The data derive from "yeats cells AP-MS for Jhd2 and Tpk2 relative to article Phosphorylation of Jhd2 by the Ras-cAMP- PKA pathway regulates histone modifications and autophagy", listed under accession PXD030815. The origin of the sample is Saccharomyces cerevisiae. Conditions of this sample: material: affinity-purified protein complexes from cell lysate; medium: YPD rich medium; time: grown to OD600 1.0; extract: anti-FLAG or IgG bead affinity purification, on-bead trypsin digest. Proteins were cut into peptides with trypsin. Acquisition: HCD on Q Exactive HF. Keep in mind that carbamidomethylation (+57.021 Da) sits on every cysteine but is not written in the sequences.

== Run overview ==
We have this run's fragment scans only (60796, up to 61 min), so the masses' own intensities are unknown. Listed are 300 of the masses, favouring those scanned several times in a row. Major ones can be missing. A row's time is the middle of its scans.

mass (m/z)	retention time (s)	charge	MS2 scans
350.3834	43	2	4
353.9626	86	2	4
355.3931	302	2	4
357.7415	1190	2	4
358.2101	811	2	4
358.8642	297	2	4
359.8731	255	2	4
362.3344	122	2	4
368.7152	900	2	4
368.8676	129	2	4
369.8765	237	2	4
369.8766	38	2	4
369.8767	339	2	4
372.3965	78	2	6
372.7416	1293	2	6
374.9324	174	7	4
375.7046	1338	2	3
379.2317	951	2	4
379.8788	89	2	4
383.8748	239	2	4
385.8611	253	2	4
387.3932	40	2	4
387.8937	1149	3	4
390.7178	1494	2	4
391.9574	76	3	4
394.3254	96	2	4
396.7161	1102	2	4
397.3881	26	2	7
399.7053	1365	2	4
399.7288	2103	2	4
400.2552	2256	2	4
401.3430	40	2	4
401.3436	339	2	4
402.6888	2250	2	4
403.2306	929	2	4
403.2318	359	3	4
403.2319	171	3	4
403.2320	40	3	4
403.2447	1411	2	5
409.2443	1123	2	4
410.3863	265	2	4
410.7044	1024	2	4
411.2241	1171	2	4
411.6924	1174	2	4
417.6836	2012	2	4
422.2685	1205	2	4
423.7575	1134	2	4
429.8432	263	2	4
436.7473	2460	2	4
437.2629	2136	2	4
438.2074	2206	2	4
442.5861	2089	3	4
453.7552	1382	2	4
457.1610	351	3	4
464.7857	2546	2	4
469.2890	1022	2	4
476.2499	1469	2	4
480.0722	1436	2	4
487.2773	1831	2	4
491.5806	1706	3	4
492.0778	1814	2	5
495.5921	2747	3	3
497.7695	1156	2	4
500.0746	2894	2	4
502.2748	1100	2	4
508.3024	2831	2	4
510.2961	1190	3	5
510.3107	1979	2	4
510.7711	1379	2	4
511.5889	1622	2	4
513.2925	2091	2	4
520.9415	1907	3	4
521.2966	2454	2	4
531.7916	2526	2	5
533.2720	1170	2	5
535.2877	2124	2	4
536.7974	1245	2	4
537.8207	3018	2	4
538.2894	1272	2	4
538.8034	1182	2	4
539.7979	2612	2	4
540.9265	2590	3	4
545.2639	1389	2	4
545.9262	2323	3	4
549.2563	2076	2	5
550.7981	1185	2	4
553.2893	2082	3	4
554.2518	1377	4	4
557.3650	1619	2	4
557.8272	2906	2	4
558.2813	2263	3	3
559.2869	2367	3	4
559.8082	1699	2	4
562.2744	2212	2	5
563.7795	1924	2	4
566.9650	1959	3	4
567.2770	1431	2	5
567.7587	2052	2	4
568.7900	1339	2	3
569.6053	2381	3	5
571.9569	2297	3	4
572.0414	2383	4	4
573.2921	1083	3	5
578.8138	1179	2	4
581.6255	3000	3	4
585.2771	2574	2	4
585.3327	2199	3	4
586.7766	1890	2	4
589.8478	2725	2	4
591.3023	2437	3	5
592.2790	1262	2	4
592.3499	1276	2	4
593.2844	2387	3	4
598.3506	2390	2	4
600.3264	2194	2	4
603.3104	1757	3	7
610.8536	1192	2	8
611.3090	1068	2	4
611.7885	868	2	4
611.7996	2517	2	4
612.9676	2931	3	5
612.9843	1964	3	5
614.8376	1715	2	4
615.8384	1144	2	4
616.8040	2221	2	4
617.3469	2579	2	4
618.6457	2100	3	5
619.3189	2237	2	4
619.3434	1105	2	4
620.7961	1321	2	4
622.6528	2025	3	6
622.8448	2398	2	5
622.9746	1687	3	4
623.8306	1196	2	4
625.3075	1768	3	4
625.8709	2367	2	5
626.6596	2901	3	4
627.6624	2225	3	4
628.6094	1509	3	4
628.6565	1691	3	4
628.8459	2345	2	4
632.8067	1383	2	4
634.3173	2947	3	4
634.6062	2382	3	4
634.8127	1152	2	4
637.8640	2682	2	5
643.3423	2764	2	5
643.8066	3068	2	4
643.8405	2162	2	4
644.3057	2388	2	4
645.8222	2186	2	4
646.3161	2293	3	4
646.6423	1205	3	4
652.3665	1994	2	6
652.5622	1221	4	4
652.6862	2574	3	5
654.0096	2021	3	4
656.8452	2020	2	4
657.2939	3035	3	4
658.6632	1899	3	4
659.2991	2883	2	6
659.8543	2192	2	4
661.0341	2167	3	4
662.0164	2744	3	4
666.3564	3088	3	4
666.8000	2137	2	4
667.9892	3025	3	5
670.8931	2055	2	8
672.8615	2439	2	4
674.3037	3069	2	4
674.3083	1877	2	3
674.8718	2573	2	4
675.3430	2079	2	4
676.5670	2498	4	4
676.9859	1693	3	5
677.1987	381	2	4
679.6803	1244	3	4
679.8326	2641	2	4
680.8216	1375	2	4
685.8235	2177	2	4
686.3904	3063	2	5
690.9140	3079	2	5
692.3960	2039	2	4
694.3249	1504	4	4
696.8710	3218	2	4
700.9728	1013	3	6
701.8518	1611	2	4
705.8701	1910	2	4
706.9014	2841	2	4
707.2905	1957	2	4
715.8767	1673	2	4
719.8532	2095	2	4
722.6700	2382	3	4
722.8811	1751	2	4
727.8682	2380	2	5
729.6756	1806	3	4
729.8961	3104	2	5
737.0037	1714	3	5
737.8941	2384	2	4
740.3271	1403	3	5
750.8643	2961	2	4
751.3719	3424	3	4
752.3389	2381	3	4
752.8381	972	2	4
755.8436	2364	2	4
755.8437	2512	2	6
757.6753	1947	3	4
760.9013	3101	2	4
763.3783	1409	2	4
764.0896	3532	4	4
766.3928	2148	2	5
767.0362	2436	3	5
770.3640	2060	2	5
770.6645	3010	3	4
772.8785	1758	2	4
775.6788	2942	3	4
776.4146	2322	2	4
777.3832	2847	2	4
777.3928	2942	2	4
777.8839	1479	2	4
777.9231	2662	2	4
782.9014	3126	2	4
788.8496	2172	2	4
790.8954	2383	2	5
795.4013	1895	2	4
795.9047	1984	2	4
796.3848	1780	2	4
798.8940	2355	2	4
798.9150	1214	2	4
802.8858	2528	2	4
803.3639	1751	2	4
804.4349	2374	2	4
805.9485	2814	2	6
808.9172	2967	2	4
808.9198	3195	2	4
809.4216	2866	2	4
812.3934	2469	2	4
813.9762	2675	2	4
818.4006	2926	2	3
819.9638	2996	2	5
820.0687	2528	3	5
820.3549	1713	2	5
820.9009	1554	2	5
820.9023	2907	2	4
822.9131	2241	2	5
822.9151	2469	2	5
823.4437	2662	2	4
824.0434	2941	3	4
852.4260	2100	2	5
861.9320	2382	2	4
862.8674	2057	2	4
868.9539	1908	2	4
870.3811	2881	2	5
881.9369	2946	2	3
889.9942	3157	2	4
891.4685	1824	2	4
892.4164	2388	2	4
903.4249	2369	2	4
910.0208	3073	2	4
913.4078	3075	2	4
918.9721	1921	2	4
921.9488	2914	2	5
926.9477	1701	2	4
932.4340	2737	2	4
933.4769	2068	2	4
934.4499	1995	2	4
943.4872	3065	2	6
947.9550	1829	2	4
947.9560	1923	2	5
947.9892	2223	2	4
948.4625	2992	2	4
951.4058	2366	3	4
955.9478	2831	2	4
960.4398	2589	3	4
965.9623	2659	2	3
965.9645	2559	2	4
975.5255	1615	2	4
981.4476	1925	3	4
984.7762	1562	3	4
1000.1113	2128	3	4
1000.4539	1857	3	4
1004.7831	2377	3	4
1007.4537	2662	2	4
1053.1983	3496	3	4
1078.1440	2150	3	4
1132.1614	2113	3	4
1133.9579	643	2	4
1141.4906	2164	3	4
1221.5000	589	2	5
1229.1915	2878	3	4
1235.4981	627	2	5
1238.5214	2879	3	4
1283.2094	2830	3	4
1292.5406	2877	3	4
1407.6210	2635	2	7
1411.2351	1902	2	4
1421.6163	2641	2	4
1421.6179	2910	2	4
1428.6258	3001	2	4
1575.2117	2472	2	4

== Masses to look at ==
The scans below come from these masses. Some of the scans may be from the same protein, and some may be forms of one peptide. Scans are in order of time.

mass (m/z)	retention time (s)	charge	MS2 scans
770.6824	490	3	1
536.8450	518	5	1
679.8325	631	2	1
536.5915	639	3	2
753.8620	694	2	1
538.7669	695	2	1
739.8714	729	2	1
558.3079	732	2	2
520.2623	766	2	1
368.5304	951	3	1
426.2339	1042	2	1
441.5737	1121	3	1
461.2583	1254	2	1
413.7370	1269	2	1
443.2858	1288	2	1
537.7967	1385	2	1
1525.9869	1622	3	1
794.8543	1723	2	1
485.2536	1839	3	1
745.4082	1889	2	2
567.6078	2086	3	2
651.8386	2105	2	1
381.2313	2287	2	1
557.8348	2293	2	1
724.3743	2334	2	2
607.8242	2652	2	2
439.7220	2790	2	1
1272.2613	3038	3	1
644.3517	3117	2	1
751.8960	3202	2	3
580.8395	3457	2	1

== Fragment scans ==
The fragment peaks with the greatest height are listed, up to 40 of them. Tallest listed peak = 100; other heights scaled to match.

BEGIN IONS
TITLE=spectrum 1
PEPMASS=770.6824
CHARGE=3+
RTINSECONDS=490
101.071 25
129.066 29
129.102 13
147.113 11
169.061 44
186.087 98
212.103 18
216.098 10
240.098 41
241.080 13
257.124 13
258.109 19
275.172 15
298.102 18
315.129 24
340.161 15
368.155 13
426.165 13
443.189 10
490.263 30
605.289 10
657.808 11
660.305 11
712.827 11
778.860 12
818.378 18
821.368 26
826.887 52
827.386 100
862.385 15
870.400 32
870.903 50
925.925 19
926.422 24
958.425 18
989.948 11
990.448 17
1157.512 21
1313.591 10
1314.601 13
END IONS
Assignments:
101.071 immonium Q
129.102 y(1)-H2O
147.113 y(1)
169.061 b(2)-NH3
186.087 b(2)
212.103 internal PN
216.098 internal QS
240.098 internal QE-H2O
257.124 internal QQ
258.109 internal QE
275.172 y(2)
298.102 b(3)-NH3
315.129 b(3)
340.161 internal PNQ
426.165 b(4)-NH3
443.189 b(4)
490.263 y(4)
605.289 y(5)
712.827 y(13)-NH3++
818.378 y(15)-NH3++
821.368 y(7)
826.887 y(15)++
827.386 y(15)++ M+1
870.400 y(16)++
870.903 y(16)++ M+1
925.925 y(17)-NH3++
926.422 y(17)-NH3++ M+1
958.425 y(8)
989.948 y(18)-NH3++
990.448 y(18)-NH3++ M+1
1157.512 y(10)
Rank 1: GQEQQSPNQGVAQHSEDSQQK
Posterior probability: 99%
Close rivals: none close

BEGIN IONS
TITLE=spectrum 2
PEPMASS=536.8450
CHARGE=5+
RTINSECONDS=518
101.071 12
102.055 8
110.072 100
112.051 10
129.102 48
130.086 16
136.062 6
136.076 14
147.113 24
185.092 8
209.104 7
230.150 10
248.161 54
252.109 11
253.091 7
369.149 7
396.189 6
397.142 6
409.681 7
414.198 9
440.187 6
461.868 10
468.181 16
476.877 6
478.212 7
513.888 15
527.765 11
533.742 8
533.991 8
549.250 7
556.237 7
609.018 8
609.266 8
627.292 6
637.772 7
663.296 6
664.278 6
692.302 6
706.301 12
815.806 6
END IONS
Assignments:
101.071 immonium Q
110.072 immonium H
129.102 y(1)-H2O
130.086 y(1)-NH3
136.076 immonium Y
147.113 y(1)
185.092 internal PS
209.104 internal HA
230.150 y(2)-H2O
248.161 y(2)
252.109 internal NH
253.091 internal DH
369.149 a(4)
397.142 b(4)
440.187 a(5)
468.181 b(5)
478.212 y(4)
513.888 b(14)+++
549.250 y(5)
556.237 b(11)++
627.292 b(17)+++
637.772 b(12)++
664.278 y(6)
706.301 b(13)++
Rank 1: GSDHAPSGHHQYHQLINHDAN(deam)DTK
Posterior probability: 90%
Close rivals: none close

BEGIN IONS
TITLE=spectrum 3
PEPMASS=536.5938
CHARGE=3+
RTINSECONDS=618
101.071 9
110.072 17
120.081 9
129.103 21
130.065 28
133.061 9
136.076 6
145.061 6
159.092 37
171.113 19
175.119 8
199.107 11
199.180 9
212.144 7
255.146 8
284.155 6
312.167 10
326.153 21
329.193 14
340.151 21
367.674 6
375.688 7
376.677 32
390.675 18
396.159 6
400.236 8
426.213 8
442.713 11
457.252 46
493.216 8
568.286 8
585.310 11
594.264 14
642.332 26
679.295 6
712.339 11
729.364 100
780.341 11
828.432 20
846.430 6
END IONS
Assignments:
101.071 immonium Q
110.072 immonium H
145.061 internal SG
159.092 immonium W
171.113 a(2)
175.119 y(1)
199.107 b(2)
255.146 y(2)-NH3
312.167 y(3)-NH3
329.193 y(3)
390.675 b(7)++
457.252 y(5)
493.216 internal PSGHN
568.286 y(6)-NH3
585.310 y(6)
594.264 b(6)
642.332 y(7)
679.295 internal PSGHNW
712.339 y(8)-NH3
729.364 y(8)
780.341 b(7)
828.432 y(9)
Rank 1: TPSGHNWVSGQGAGPR
Posterior probability: 99%
Close rivals: none close

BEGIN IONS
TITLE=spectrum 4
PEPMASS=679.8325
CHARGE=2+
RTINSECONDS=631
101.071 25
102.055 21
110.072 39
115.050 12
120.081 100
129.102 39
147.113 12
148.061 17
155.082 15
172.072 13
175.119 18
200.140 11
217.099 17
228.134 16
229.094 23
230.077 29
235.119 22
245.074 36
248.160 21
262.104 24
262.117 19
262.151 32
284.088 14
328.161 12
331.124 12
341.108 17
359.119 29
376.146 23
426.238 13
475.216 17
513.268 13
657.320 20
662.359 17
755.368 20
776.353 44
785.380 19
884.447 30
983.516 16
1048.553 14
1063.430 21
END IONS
Assignments:
101.071 immonium Q
102.055 immonium E
148.061 y(1)
200.140 a(2)
228.134 b(2)
229.094 internal GGN
245.074 y(2)-NH3
262.104 y(2)
328.161 internal VGGN
359.119 y(4)-NH3
376.146 y(4)
475.216 y(5)
657.320 b(6)
785.380 b(7)
884.447 b(8)
983.516 b(9)
Rank 1: INDKGEQVVGGNE
Posterior probability: 99%
Close rivals: none close

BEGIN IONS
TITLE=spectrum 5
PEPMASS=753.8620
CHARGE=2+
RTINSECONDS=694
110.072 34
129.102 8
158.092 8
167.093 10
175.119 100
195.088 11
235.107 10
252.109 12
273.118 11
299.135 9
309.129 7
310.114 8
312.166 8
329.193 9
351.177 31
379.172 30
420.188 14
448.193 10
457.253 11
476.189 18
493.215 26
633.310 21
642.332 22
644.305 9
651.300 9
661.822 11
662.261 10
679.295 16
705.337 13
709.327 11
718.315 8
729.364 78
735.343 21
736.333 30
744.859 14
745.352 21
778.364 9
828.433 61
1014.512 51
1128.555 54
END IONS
Against scan 3, the neutral mass is about 101.05 Da lighter. Recurring here: scan 3's y(1), y(3), y(5), y(7), y(8) and y(9). Moved by the same mass: scan 3's b(6) to 493.215 (b(5) here), b(7) to 679.295 (b(6) here).
Assignments:
110.072 immonium H
158.092 y(1)-NH3
167.093 internal GH-CO
175.119 y(1)
195.088 internal GH
252.109 internal HN
273.118 internal SGQ
309.129 internal GHN
312.166 y(3)-NH3
329.193 y(3)
351.177 a(4)
379.172 b(4)
457.253 y(5)
476.189 b(5)-NH3
493.215 b(5)
633.310 y(12)++
642.332 y(7)
651.300 a(6)
661.822 y(13)++
679.295 b(6)
705.337 y(14)++
729.364 y(8)
744.859 prec-H2O++
745.352 prec-NH3++
778.364 b(7)
828.433 y(9)
1014.512 y(10)
1128.555 y(11)
Rank 1: PSGHNWVSGQGAGPR
Posterior probability: 99%
Close rivals: none close

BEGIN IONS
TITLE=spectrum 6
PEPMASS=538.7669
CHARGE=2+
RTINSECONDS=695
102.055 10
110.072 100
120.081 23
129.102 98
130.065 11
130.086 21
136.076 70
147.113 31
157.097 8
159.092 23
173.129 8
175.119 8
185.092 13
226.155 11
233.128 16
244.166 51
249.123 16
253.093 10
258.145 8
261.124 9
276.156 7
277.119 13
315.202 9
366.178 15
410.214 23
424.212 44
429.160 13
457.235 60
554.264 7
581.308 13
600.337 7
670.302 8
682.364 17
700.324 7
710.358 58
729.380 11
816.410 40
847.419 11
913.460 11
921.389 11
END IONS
Assignments:
102.055 immonium E
129.102 y(1)-H2O
130.086 y(1)-NH3
136.076 immonium Y
147.113 y(1)
226.155 y(2)-H2O
233.128 a(2)
244.166 y(2)
261.124 b(2)
315.202 y(3)
429.160 internal PSED
457.235 y(9)++
600.337 y(6)
729.380 y(7)
816.410 y(8)
913.460 y(9)
Rank 1: YPSEDVAAPK
Posterior probability: 99%
Close rivals: none close

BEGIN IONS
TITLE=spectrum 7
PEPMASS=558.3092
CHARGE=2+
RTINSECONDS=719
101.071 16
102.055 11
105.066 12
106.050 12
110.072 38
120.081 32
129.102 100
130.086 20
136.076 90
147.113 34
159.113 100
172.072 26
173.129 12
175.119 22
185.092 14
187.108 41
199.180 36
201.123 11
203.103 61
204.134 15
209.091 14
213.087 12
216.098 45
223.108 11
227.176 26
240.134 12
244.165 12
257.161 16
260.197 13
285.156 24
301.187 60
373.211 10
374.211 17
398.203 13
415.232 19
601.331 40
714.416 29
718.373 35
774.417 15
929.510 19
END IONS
Assignments:
101.071 immonium Q
129.102 y(1)-H2O
130.086 y(1)-NH3
147.113 y(1)
159.113 a(2)
187.108 b(2)
204.134 y(2)
301.187 y(3)
398.203 y(4)-NH3
415.232 y(4)
601.331 y(6)
714.416 y(7)
929.510 y(9)
Rank 1: SVSQISVNPGK
Posterior probability: 90%
Close rivals: none close

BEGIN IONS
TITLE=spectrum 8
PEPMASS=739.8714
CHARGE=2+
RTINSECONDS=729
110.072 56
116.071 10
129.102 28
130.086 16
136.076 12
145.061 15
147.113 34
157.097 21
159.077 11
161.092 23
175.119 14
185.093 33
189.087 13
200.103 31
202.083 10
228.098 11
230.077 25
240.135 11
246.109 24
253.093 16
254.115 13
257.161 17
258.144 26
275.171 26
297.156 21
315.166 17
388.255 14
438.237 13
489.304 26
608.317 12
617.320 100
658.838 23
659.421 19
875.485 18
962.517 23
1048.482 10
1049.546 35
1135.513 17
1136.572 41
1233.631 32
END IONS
Assignments:
129.102 y(1)-H2O
130.086 y(1)-NH3
145.061 b(2)
147.113 y(1)
157.097 internal PS-CO
159.077 internal GT
185.093 internal PS
228.098 b(3)-H2O
246.109 b(3)
257.161 y(2)-H2O
258.144 y(2)-NH3
275.171 y(2)
388.255 y(3)
489.304 y(4)
608.317 y(12)-H2O++
617.320 y(12)++
658.838 y(13)-H2O++
875.485 y(8)
962.517 y(9)
1049.546 y(10)
1136.572 y(11)
1233.631 y(12)
Rank 1: SGTPSSSSEGLTIQK
Posterior probability: 99%
Close rivals: none close

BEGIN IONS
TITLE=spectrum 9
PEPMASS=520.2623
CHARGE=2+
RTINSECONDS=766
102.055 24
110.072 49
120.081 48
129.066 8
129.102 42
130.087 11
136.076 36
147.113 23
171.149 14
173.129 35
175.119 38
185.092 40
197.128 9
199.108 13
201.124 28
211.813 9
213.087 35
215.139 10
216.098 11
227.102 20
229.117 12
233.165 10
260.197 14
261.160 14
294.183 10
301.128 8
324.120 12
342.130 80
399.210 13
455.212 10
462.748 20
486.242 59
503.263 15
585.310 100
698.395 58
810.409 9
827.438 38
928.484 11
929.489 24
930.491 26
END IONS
Assignments:
102.055 immonium E
110.072 immonium H
175.119 y(1)
185.092 a(2)
199.108 internal PE-CO
213.087 b(2)
227.102 internal PE
324.120 b(3)-H2O
342.130 b(3)
399.210 y(3)
455.212 b(4)
462.748 y(8)++
486.242 y(4)
585.310 y(5)
698.395 y(6)
810.409 y(7)-NH3
827.438 y(7)
Rank 1: DPEIVSHSR
Posterior probability: 99%
Close rivals: none close

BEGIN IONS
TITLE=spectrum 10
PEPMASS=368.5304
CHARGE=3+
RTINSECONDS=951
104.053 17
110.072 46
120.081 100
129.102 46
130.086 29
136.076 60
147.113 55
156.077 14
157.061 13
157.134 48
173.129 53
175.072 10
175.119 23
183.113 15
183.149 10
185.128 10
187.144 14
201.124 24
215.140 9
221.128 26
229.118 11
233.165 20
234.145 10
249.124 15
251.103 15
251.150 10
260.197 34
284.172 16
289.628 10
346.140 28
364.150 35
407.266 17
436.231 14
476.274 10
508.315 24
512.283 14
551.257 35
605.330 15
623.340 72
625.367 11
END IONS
Assignments:
110.072 immonium H
129.102 y(1)-H2O
130.086 y(1)-NH3
136.076 immonium Y
147.113 y(1)
173.129 a(2)
183.113 b(2)-H2O
201.124 b(2)
284.172 y(2)
512.283 y(4)
625.367 y(5)
Rank 1: LSDYLDLHK
Posterior probability: 99%
Close rivals: none close

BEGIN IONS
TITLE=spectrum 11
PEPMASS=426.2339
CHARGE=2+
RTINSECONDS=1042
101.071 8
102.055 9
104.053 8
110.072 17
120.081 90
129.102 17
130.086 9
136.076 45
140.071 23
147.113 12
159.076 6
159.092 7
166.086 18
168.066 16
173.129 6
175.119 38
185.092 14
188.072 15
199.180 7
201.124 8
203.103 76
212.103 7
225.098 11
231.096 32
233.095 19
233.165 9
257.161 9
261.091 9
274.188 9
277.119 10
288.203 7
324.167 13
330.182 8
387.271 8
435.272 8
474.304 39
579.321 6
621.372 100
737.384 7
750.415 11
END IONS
Assignments:
102.055 immonium E
120.081 immonium F
173.129 internal SL-CO
175.119 y(1)
201.124 internal SL
203.103 a(2)
231.096 b(2)
257.161 y(2)-NH3
274.188 y(2)
277.119 internal EF
387.271 y(3)
474.304 y(4)
621.372 y(5)
750.415 y(6)
Rank 1: TEFSLVR
Posterior probability: 99%
Close rivals: none close

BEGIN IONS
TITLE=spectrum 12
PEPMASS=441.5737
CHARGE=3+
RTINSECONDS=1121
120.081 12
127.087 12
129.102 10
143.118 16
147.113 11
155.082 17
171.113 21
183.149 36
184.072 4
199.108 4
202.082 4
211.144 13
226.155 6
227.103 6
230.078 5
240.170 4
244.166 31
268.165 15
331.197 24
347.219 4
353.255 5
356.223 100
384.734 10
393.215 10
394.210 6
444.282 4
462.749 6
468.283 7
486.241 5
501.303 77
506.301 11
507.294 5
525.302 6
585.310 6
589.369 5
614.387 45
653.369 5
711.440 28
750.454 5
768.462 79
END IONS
Against scan 9, this peptide measures about 283.19 Da heavier. The peaks in common include that scan's y(4), y(5) and y(8)++.
Assignments:
143.118 a(2)
171.113 b(2)
462.749 y(8)++
486.241 y(4)
585.310 y(5)
Rank 1: LGLDPEIVSHSR
Posterior probability: 75%
Close rivals: SLSTMKSSGLSPK (5%); other (20%)
The fragments do not clearly separate these candidates.

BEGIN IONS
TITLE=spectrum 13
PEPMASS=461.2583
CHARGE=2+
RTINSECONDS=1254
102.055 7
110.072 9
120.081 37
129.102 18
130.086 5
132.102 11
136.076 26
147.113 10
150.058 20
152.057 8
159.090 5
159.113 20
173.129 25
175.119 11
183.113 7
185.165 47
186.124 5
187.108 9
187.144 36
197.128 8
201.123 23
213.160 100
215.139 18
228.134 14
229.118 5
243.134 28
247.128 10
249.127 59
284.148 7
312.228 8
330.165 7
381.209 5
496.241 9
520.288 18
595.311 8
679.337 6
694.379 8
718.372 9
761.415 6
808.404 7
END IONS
Assignments:
120.081 immonium F
129.102 y(1)-H2O
130.086 y(1)-NH3
147.113 y(1)
228.134 b(2)
381.209 y(3)
496.241 y(4)
595.311 y(5)
694.379 y(6)
Rank 1: LNVVDSFK
Posterior probability: 90%
Close rivals: none close

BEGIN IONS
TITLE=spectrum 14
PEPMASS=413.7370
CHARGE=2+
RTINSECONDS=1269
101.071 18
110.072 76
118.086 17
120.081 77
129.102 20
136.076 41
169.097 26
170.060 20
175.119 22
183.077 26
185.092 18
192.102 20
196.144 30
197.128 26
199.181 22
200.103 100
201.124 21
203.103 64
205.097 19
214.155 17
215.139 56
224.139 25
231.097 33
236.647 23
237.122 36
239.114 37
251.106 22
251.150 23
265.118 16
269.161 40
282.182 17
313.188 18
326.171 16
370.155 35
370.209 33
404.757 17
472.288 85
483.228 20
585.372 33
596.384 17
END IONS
Assignments: none
Rank 1: no reliable match

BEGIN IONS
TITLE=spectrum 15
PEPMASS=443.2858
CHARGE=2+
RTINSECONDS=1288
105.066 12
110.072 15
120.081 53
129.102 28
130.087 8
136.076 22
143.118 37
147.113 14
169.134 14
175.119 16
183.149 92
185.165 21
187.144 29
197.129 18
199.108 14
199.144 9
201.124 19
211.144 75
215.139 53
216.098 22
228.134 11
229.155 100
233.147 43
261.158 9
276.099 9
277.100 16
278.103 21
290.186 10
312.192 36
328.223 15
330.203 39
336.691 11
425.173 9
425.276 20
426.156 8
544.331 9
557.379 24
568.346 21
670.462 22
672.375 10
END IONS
Assignments:
175.119 y(1)
216.098 b(2)
557.379 y(4)
670.462 y(5)
Rank 1: NTLRLIR
Posterior probability: 35%
Close rivals: other (65%)

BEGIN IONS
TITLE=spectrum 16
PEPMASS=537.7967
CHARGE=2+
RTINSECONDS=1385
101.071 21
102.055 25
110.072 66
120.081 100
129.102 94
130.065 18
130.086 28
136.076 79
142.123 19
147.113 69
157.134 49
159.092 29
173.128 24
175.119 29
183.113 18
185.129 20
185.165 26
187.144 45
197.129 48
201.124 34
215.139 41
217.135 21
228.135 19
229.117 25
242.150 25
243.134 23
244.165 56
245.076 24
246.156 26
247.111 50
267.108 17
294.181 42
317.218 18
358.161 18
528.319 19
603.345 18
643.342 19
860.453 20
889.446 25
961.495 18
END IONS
Assignments:
102.055 immonium E
129.102 y(1)-H2O
130.086 y(1)-NH3
147.113 y(1)
159.092 immonium W
187.144 a(2)
197.129 b(2)-H2O
215.139 b(2)
317.218 y(3)
358.161 internal EEV
860.453 y(7)
961.495 y(8)
Rank 1: LTEEVWAVK
Posterior probability: 99%
Close rivals: none close

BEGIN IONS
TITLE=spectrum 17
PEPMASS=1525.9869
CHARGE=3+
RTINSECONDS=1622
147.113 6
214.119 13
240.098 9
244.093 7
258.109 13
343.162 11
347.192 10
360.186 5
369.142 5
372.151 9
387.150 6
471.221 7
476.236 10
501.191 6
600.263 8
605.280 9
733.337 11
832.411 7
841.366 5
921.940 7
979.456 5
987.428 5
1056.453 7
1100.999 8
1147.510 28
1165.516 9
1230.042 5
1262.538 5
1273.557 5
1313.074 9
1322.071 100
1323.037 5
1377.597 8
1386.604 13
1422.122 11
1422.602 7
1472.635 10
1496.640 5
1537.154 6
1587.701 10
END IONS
Assignments:
147.113 y(1)
214.119 b(2)
240.098 internal EQ-H2O
244.093 internal NE
258.109 internal EQ
343.162 b(3)
347.192 y(3)
369.142 internal EQE-H2O
372.151 internal NEQ
387.150 internal EQE
471.221 b(4)
476.236 y(4)
501.191 internal NEQE
600.263 b(5)
605.280 y(5)
733.337 y(6)
832.411 y(7)
841.366 b(8)-H2O
921.940 y(16)++
979.456 y(17)++
987.428 b(9)
1100.999 y(19)++
1147.510 y(10)
1165.516 y(20)++
1230.042 y(21)++
1262.538 y(11)
1273.557 y(22)++
1313.074 y(23)-H2O++
1322.071 y(23)++
1377.597 y(24)-H2O++
1386.604 y(24)++
1422.122 y(25)++
1472.635 y(26)++
1537.154 y(27)++
1587.701 y(14)
Rank 1: VNEQETSAQEQEEETAEPSEENEDRVPEVDGEEVQEEAEK isolated at M+1
Posterior probability: 98%
Close rivals: none close

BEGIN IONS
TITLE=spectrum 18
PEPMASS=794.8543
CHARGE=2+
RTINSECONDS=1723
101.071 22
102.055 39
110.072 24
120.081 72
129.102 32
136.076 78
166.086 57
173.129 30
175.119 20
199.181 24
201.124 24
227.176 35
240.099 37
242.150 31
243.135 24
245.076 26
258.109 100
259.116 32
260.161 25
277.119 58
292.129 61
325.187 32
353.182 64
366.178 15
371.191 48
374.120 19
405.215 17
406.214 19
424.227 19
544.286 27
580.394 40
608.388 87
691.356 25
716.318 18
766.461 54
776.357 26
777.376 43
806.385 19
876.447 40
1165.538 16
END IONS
Assignments:
102.055 immonium E
120.081 immonium F
136.076 immonium Y
166.086 y(1)
277.119 y(2)-H2O
374.120 internal DEE
777.376 b(7)
876.447 b(8)
1165.538 b(11)
Rank 1: KELGDAYVSSDEEF
Posterior probability: 90%
Close rivals: none close

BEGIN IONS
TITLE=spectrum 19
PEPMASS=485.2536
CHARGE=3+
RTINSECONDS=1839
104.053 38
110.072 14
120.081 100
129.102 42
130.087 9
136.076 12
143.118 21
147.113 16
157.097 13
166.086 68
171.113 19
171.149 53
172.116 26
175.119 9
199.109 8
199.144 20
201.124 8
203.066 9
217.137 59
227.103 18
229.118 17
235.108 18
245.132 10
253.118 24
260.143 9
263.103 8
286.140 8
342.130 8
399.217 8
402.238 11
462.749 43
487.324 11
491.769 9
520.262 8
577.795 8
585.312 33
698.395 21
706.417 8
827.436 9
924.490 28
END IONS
Compared with scan 9, this peptide measures about 414.23 Da heavier. Recurring here: that scan's y(1), y(5), y(6), y(7) and y(8)++.
Assignments:
104.053 immonium M
110.072 immonium H
175.119 y(1)
217.137 a(2)
245.132 b(2)
286.140 internal GLD
342.130 internal DPE
462.749 y(8)++
520.262 y(9)++
585.312 y(5)
698.395 y(6)
827.436 y(7)
924.490 y(8)
Rank 1: MLGLDPEIVSHSR
Posterior probability: 99%
Close rivals: none close

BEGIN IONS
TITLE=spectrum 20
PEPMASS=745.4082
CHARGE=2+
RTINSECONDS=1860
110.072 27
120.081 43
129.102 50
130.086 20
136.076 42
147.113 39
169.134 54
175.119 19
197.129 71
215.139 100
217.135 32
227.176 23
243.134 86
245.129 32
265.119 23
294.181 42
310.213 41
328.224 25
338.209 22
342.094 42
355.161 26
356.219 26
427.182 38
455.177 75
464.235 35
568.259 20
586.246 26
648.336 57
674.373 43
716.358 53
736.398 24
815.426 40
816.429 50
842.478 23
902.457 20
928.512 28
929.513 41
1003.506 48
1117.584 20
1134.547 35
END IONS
Assignments:
120.081 immonium F
129.102 y(1)-H2O
130.086 y(1)-NH3
147.113 y(1)
294.181 y(2)
648.336 y(5)
736.398 prec-H2O++
842.478 b(7)
1117.584 y(9)
Rank 1: KPFIENLPQEFK
Posterior probability: 85%
Close rivals: other (15%)

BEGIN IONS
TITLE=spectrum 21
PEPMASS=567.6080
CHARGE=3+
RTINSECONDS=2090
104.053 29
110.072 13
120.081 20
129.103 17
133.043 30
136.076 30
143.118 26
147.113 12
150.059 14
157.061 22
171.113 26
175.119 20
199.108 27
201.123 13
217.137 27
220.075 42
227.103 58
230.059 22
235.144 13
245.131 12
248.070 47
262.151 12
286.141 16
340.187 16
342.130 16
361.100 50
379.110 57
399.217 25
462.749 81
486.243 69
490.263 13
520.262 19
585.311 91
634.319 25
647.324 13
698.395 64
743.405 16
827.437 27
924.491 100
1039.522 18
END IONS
Compared with scan 19, the neutral mass is about 247.06 Da heavier. The peaks in common include that scan's y(1), y(5), y(6), y(7), y(8), y(8)++ and y(9)++.
Assignments:
104.053 immonium M
110.072 immonium H
133.043 a(1)
143.118 internal LG-CO
171.113 internal LG
175.119 y(1)
199.108 internal PE-CO
217.137 internal ML-CO
220.075 a(2)
227.103 internal PE
230.059 b(2)-H2O
245.131 internal ML
248.070 b(2)
262.151 y(2)
286.141 internal GLD
340.187 internal PEI
342.130 internal DPE
361.100 b(3)-H2O
379.110 b(3)
462.749 y(8)++
486.243 y(4)
520.262 y(9)++
585.311 y(5)
698.395 y(6)
827.437 y(7)
924.491 y(8)
1039.522 y(9)
Rank 1: CSMLGLDPEIVSHSR
Posterior probability: 99%
Close rivals: none close

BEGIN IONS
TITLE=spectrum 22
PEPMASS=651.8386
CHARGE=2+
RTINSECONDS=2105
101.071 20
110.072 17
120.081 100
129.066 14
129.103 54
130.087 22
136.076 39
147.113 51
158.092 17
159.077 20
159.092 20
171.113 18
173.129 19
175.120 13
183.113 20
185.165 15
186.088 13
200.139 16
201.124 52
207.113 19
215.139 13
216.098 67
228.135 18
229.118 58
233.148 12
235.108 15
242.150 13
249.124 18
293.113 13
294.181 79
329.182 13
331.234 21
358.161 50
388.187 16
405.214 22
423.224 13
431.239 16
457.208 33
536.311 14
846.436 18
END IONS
Assignments:
101.071 immonium Q
129.103 y(1)-H2O
130.087 y(1)-NH3
147.113 y(1)
159.092 immonium W
216.098 b(2)
329.182 b(3)
331.234 y(3)
846.436 y(7)
Rank 1: TNLQDDWVAIK
Posterior probability: 99%
Close rivals: none close

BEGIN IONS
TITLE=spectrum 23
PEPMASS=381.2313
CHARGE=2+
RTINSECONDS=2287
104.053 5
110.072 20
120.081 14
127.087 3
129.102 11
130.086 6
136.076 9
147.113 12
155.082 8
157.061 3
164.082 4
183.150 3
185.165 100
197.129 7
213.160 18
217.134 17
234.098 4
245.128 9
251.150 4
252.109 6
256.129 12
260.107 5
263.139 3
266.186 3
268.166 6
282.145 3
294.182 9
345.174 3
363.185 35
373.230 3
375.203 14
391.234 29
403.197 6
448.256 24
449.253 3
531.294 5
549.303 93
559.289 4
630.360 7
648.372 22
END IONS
Assignments:
120.081 immonium F
127.087 internal GP-CO
129.102 y(1)-H2O
130.086 y(1)-NH3
147.113 y(1)
155.082 internal GP
185.165 a(2)
213.160 b(2)
217.134 internal PF-CO
245.128 internal PF
256.129 internal TGP
294.182 y(2)
391.234 y(3)
403.197 internal TGPF
448.256 y(4)
531.294 y(5)-H2O
549.303 y(5)
630.360 y(6)-H2O
648.372 y(6)
Rank 1: LVTGPFK
Posterior probability: 99%
Close rivals: none close

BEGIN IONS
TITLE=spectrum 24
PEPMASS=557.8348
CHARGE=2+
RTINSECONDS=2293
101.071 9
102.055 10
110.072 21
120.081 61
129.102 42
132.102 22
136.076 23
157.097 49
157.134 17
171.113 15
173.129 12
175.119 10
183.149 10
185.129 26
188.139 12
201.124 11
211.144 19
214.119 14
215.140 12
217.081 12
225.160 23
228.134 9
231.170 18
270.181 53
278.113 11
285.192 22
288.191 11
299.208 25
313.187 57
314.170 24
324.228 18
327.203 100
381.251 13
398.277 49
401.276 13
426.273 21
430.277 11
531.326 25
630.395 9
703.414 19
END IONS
Assignments:
101.071 a(1)
120.081 immonium F
129.102 y(1)-H2O
201.124 y(2)-NH3
703.414 y(6)
Rank 1: QAVLPIFQAK
Posterior probability: 45%
Close rivals: other (55%)

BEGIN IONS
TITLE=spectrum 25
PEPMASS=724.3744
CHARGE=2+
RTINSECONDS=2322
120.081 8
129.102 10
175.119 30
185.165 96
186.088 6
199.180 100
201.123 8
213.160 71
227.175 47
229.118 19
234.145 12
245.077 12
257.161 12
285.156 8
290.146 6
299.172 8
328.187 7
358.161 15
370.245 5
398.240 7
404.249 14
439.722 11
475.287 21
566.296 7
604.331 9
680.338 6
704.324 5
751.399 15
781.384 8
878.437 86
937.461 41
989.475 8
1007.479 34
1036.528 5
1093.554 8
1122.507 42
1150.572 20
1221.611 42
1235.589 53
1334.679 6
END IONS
Assignments:
175.119 y(1)
185.165 a(2)
201.123 internal LD-CO
213.160 b(2)
229.118 internal LD
245.077 internal DE
290.146 y(2)
328.187 internal VLD
358.161 internal LDE
439.722 y(7)++
566.296 y(4)
680.338 y(5)
704.324 internal PTNYLD
781.384 y(6)
878.437 y(7)
989.475 y(8)-H2O
1007.479 y(8)
1122.507 y(9)
1235.589 y(10)
Rank 1: LVLDEPTNYLDR
Posterior probability: 50%
Close rivals: IVLDEPTNYLDR (50%)
The sequence fits with Ile and with Leu.

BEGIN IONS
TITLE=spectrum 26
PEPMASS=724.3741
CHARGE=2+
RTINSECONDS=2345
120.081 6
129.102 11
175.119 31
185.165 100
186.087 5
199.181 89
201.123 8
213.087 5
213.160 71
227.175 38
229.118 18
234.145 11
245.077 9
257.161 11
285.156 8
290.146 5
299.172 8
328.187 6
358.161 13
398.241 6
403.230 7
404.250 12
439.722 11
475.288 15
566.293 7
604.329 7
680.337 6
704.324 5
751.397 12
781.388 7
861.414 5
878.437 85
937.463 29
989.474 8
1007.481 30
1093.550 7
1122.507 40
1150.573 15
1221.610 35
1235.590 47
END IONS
Assignments:
175.119 y(1)
185.165 a(2)
201.123 internal LD-CO
213.160 b(2)
229.118 internal LD
245.077 internal DE
290.146 y(2)
328.187 internal VLD
358.161 internal LDE
403.230 y(3)
439.722 y(7)++
566.293 y(4)
680.337 y(5)
704.324 internal PTNYLD
781.388 y(6)
861.414 y(7)-NH3
878.437 y(7)
989.474 y(8)-H2O
1007.481 y(8)
1122.507 y(9)
1235.590 y(10)
Rank 1: LVLDEPTNYLDR
Posterior probability: 50%
Close rivals: IVLDEPTNYLDR (50%)
The sequence fits with Ile and with Leu.

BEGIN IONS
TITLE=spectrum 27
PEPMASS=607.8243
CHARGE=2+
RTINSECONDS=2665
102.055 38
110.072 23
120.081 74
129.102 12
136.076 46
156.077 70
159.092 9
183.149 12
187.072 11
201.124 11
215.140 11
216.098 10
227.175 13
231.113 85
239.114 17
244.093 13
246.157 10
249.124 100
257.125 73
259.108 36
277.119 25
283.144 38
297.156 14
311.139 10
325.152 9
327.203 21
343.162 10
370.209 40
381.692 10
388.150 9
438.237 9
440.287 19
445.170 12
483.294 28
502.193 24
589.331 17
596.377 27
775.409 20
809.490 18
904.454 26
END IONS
Assignments:
102.055 a(1)
110.072 immonium H
120.081 immonium F
156.077 y(1)
187.072 internal EG
215.140 internal IT
227.175 internal II
239.114 y(2)-H2O
244.093 internal EGG
249.124 a(2)
257.125 y(2)
259.108 b(2)-H2O
277.119 b(2)
327.203 internal GGVI
343.162 internal EGGV
370.209 y(3)
388.150 b(3)-H2O
445.170 b(4)-H2O
483.294 y(4)
502.193 b(5)-H2O
596.377 y(5)
809.490 y(8)
Rank 1: EFEGGVIIITH
Posterior probability: 99%
Close rivals: none close

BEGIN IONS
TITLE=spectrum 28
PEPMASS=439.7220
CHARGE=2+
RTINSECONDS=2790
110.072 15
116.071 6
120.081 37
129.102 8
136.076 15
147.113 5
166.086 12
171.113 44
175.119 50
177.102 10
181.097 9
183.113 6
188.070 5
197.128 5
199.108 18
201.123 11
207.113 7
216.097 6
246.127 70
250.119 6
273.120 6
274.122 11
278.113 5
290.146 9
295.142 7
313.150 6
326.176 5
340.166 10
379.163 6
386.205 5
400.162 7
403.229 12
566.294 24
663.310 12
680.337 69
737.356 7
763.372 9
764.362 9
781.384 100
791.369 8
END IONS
Assignments:
136.076 immonium Y
171.113 a(2)
175.119 y(1)
181.097 b(2)-H2O
199.108 b(2)
216.097 internal TN
250.119 internal NY-CO
273.120 y(2)-NH3
278.113 internal NY
290.146 y(2)
295.142 b(3)-H2O
313.150 b(3)
379.163 internal TNY
386.205 y(3)-NH3
403.229 y(3)
566.294 y(4)
663.310 y(5)-NH3
680.337 y(5)
763.372 y(6)-H2O
764.362 y(6)-NH3
781.384 y(6)
Rank 1: PTNYLDR
Posterior probability: 99%
Close rivals: none close

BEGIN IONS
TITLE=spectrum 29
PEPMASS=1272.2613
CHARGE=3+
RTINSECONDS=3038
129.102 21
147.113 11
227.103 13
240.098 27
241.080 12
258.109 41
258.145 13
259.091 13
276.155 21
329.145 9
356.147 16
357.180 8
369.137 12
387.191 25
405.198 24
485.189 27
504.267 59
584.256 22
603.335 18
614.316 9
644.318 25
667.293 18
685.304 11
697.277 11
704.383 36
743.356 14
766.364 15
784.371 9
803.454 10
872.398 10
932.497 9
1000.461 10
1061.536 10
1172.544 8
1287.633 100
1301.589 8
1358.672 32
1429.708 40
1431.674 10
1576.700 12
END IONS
Assignments:
129.102 y(1)-H2O
147.113 y(1)
227.103 internal PE
240.098 b(2)-H2O
241.080 b(2)-NH3
258.109 b(2)
258.145 y(2)-H2O
259.091 internal EE
276.155 y(2)
329.145 internal DNV
356.147 internal PEE
357.180 b(3)
387.191 y(3)-H2O
405.198 y(3)
485.189 internal PEEE
504.267 y(4)
584.256 internal PEEEV
603.335 y(5)
614.316 b(5)
644.318 y(11)++
685.304 internal PEEEVT
704.383 y(6)
743.356 b(6)
803.454 y(7)
872.398 b(7)
932.497 y(8)
1000.461 b(8)
1061.536 y(9)
1172.544 b(10)
1287.633 y(11)
1301.589 b(11)
1358.672 y(12)
1429.708 y(13)
Rank 1: EQVKEEEQTAEELEQEQDNVAAPEEEVTVVEEK
Posterior probability: 99%
Close rivals: none close

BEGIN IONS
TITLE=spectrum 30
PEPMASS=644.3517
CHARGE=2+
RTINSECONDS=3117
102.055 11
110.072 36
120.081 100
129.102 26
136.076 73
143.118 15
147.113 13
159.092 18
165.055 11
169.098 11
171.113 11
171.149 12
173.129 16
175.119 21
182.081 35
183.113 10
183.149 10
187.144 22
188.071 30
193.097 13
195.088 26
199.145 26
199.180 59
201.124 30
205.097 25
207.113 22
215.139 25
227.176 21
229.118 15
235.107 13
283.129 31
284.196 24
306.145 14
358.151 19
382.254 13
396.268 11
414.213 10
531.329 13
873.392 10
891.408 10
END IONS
Assignments:
110.072 immonium H
136.076 immonium Y
182.081 y(1)
199.180 a(2)
227.176 b(2)
283.129 y(2)
284.196 b(3)
Rank 1: IIGLVDIGHSTY
Posterior probability: 75%
Close rivals: other (25%)

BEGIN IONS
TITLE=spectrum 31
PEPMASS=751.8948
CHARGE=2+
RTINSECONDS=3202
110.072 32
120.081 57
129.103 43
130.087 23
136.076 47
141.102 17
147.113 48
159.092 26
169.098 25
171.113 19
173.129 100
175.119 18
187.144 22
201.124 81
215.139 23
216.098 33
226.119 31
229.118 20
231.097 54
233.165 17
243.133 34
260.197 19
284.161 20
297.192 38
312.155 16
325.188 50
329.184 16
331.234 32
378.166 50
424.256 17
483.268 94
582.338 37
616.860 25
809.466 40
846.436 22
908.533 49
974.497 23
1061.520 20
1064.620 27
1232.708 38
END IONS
Compared with scan 22, the neutral mass is about 200.11 Da heavier. The peaks in common include that scan's y(1), y(3) and y(7).
Assignments:
129.103 y(1)-H2O
130.087 y(1)-NH3
147.113 y(1)
159.092 immonium W
173.129 a(2)
201.124 b(2)
260.197 y(2)
284.161 b(3)-H2O
329.184 internal LTN
331.234 y(3)
846.436 y(7)
974.497 y(8)
Rank 1: SLTNLQDDWVAIK
Posterior probability: 99%
Close rivals: none close

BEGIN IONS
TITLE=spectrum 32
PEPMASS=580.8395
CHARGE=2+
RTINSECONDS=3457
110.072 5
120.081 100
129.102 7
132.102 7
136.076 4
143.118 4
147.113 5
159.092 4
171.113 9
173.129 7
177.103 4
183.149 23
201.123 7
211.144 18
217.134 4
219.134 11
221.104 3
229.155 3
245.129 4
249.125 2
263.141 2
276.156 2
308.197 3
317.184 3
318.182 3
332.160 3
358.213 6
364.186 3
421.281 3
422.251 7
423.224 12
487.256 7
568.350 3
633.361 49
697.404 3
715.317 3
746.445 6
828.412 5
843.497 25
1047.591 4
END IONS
Assignments:
120.081 immonium F
129.102 y(1)-H2O
143.118 a(2)
147.113 y(1)
171.113 b(2)
183.149 internal PL-CO
211.144 internal PL
217.134 internal FP-CO
245.129 internal FP
276.156 y(2)
308.197 internal PLP
317.184 y(5)++
318.182 b(3)
358.213 internal FPL
421.281 internal PLPI
422.251 y(7)++
423.224 y(3)
487.256 internal PIFE
568.350 internal PLPIF
633.361 y(5)
746.445 y(6)
843.497 y(7)
1047.591 y(9)
Rank 1: LGFPLPIFEK
Posterior probability: 99%
Close rivals: none close

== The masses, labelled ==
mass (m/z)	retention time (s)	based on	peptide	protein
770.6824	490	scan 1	GQEQQSPNQGVAQHSEDSQQK	DEF1
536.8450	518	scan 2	GSDHAPSGHHQYHQLINHDAN(deam)DTK	TCB3
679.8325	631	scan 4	INDKGEQVVGGNE	TMA16
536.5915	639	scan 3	TPSGHNWVSGQGAGPR	YEF3
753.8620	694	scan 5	PSGHNWVSGQGAGPR	YEF3
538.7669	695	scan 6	YPSEDVAAPK	RPL6B
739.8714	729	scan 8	SGTPSSSSEGLTIQK	AIM17
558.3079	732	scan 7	SVSQISVNPGK	AVL9
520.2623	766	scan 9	DPEIVSHSR	YEF3
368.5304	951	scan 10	LSDYLDLHK	AVL9
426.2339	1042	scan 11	TEFSLVR	YMR226C
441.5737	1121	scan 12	LGLDPEIVSHSR (uncertain)	YEF3, if the peptide is right
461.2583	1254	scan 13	LNVVDSFK	AVL9
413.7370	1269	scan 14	unknown	-
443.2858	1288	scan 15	NTLRLIR (only a guess)	TMA16, if the peptide is right
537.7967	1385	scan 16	LTEEVWAVK	YEF3
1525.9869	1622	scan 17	VNEQETSAQEQEEETAEPSEENEDRVPEVDGEEVQEEAEK isolated at M+1	DEF1
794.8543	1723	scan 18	KELGDAYVSSDEEF	YEF3
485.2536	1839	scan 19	MLGLDPEIVSHSR	YEF3
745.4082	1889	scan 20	KPFIENLPQEFK	YMR226C
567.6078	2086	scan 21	CSMLGLDPEIVSHSR	YEF3
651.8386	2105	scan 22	TNLQDDWVAIK	MYO5
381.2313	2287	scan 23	LVTGPFK	RPL6B
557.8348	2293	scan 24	QAVLPIFQAK (only a guess)	YMR226C, if the peptide is right
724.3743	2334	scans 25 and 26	LVLDEPTNYLDR (I or L uncertain)	YEF3 (or a close relative)
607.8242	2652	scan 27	EFEGGVIIITH	YEF3
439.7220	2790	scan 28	PTNYLDR	YEF3 (or a close relative)
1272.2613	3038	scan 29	EQVKEEEQTAEELEQEQDNVAAPEEEVTVVEEK	DEF1
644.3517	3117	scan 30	IIGLVDIGHSTY (uncertain)	SSE2, if the peptide is right
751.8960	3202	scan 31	SLTNLQDDWVAIK	MYO5
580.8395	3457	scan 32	LGFPLPIFEK	AVL9

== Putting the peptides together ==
- Scans 1, 17 and 29: 3 peptides of RNA polymerase II degradation factor 1 (DEF1, P35732). These scans cover residues 289-328, 330-362 and 641-661 of its 738 residues.
- Scans 3, 5, 9, 16, 18, 19, 21, 25, 26, 27 and 28: 10 peptides of Elongation factor 3A (YEF3, P16521). These scans cover residues 879-893, 918-929, 941-951, 959-967, 972-987 and 1031-1044 of its 1044 residues. 2 of the peptides could also come from a close relative. Scan 12 may belong here too.
- Scans 6 and 23: 2 peptides of Large ribosomal subunit protein eL6B (RPL6B, P05739). These scans cover residues 10-19 and 64-70 of its 176 residues.
- Scans 7, 10, 13 and 32: 4 peptides of Late secretory pathway protein AVL9 (AVL9, Q12500). These scans cover residues 255-262, 273-282, 403-411 and 519-529 of its 764 residues.
- Scans 11 and 20: 2 peptides of NADP-dependent 3-hydroxy acid dehydrogenase (YMR226C, Q05016). These scans cover residues 83-94 and 203-209 of its 267 residues. Scan 24 may belong here too.
- Scans 22 and 31: 2 peptides of Myosin-5 (MYO5, Q04439). These scans cover residues 871-883 of its 1219 residues.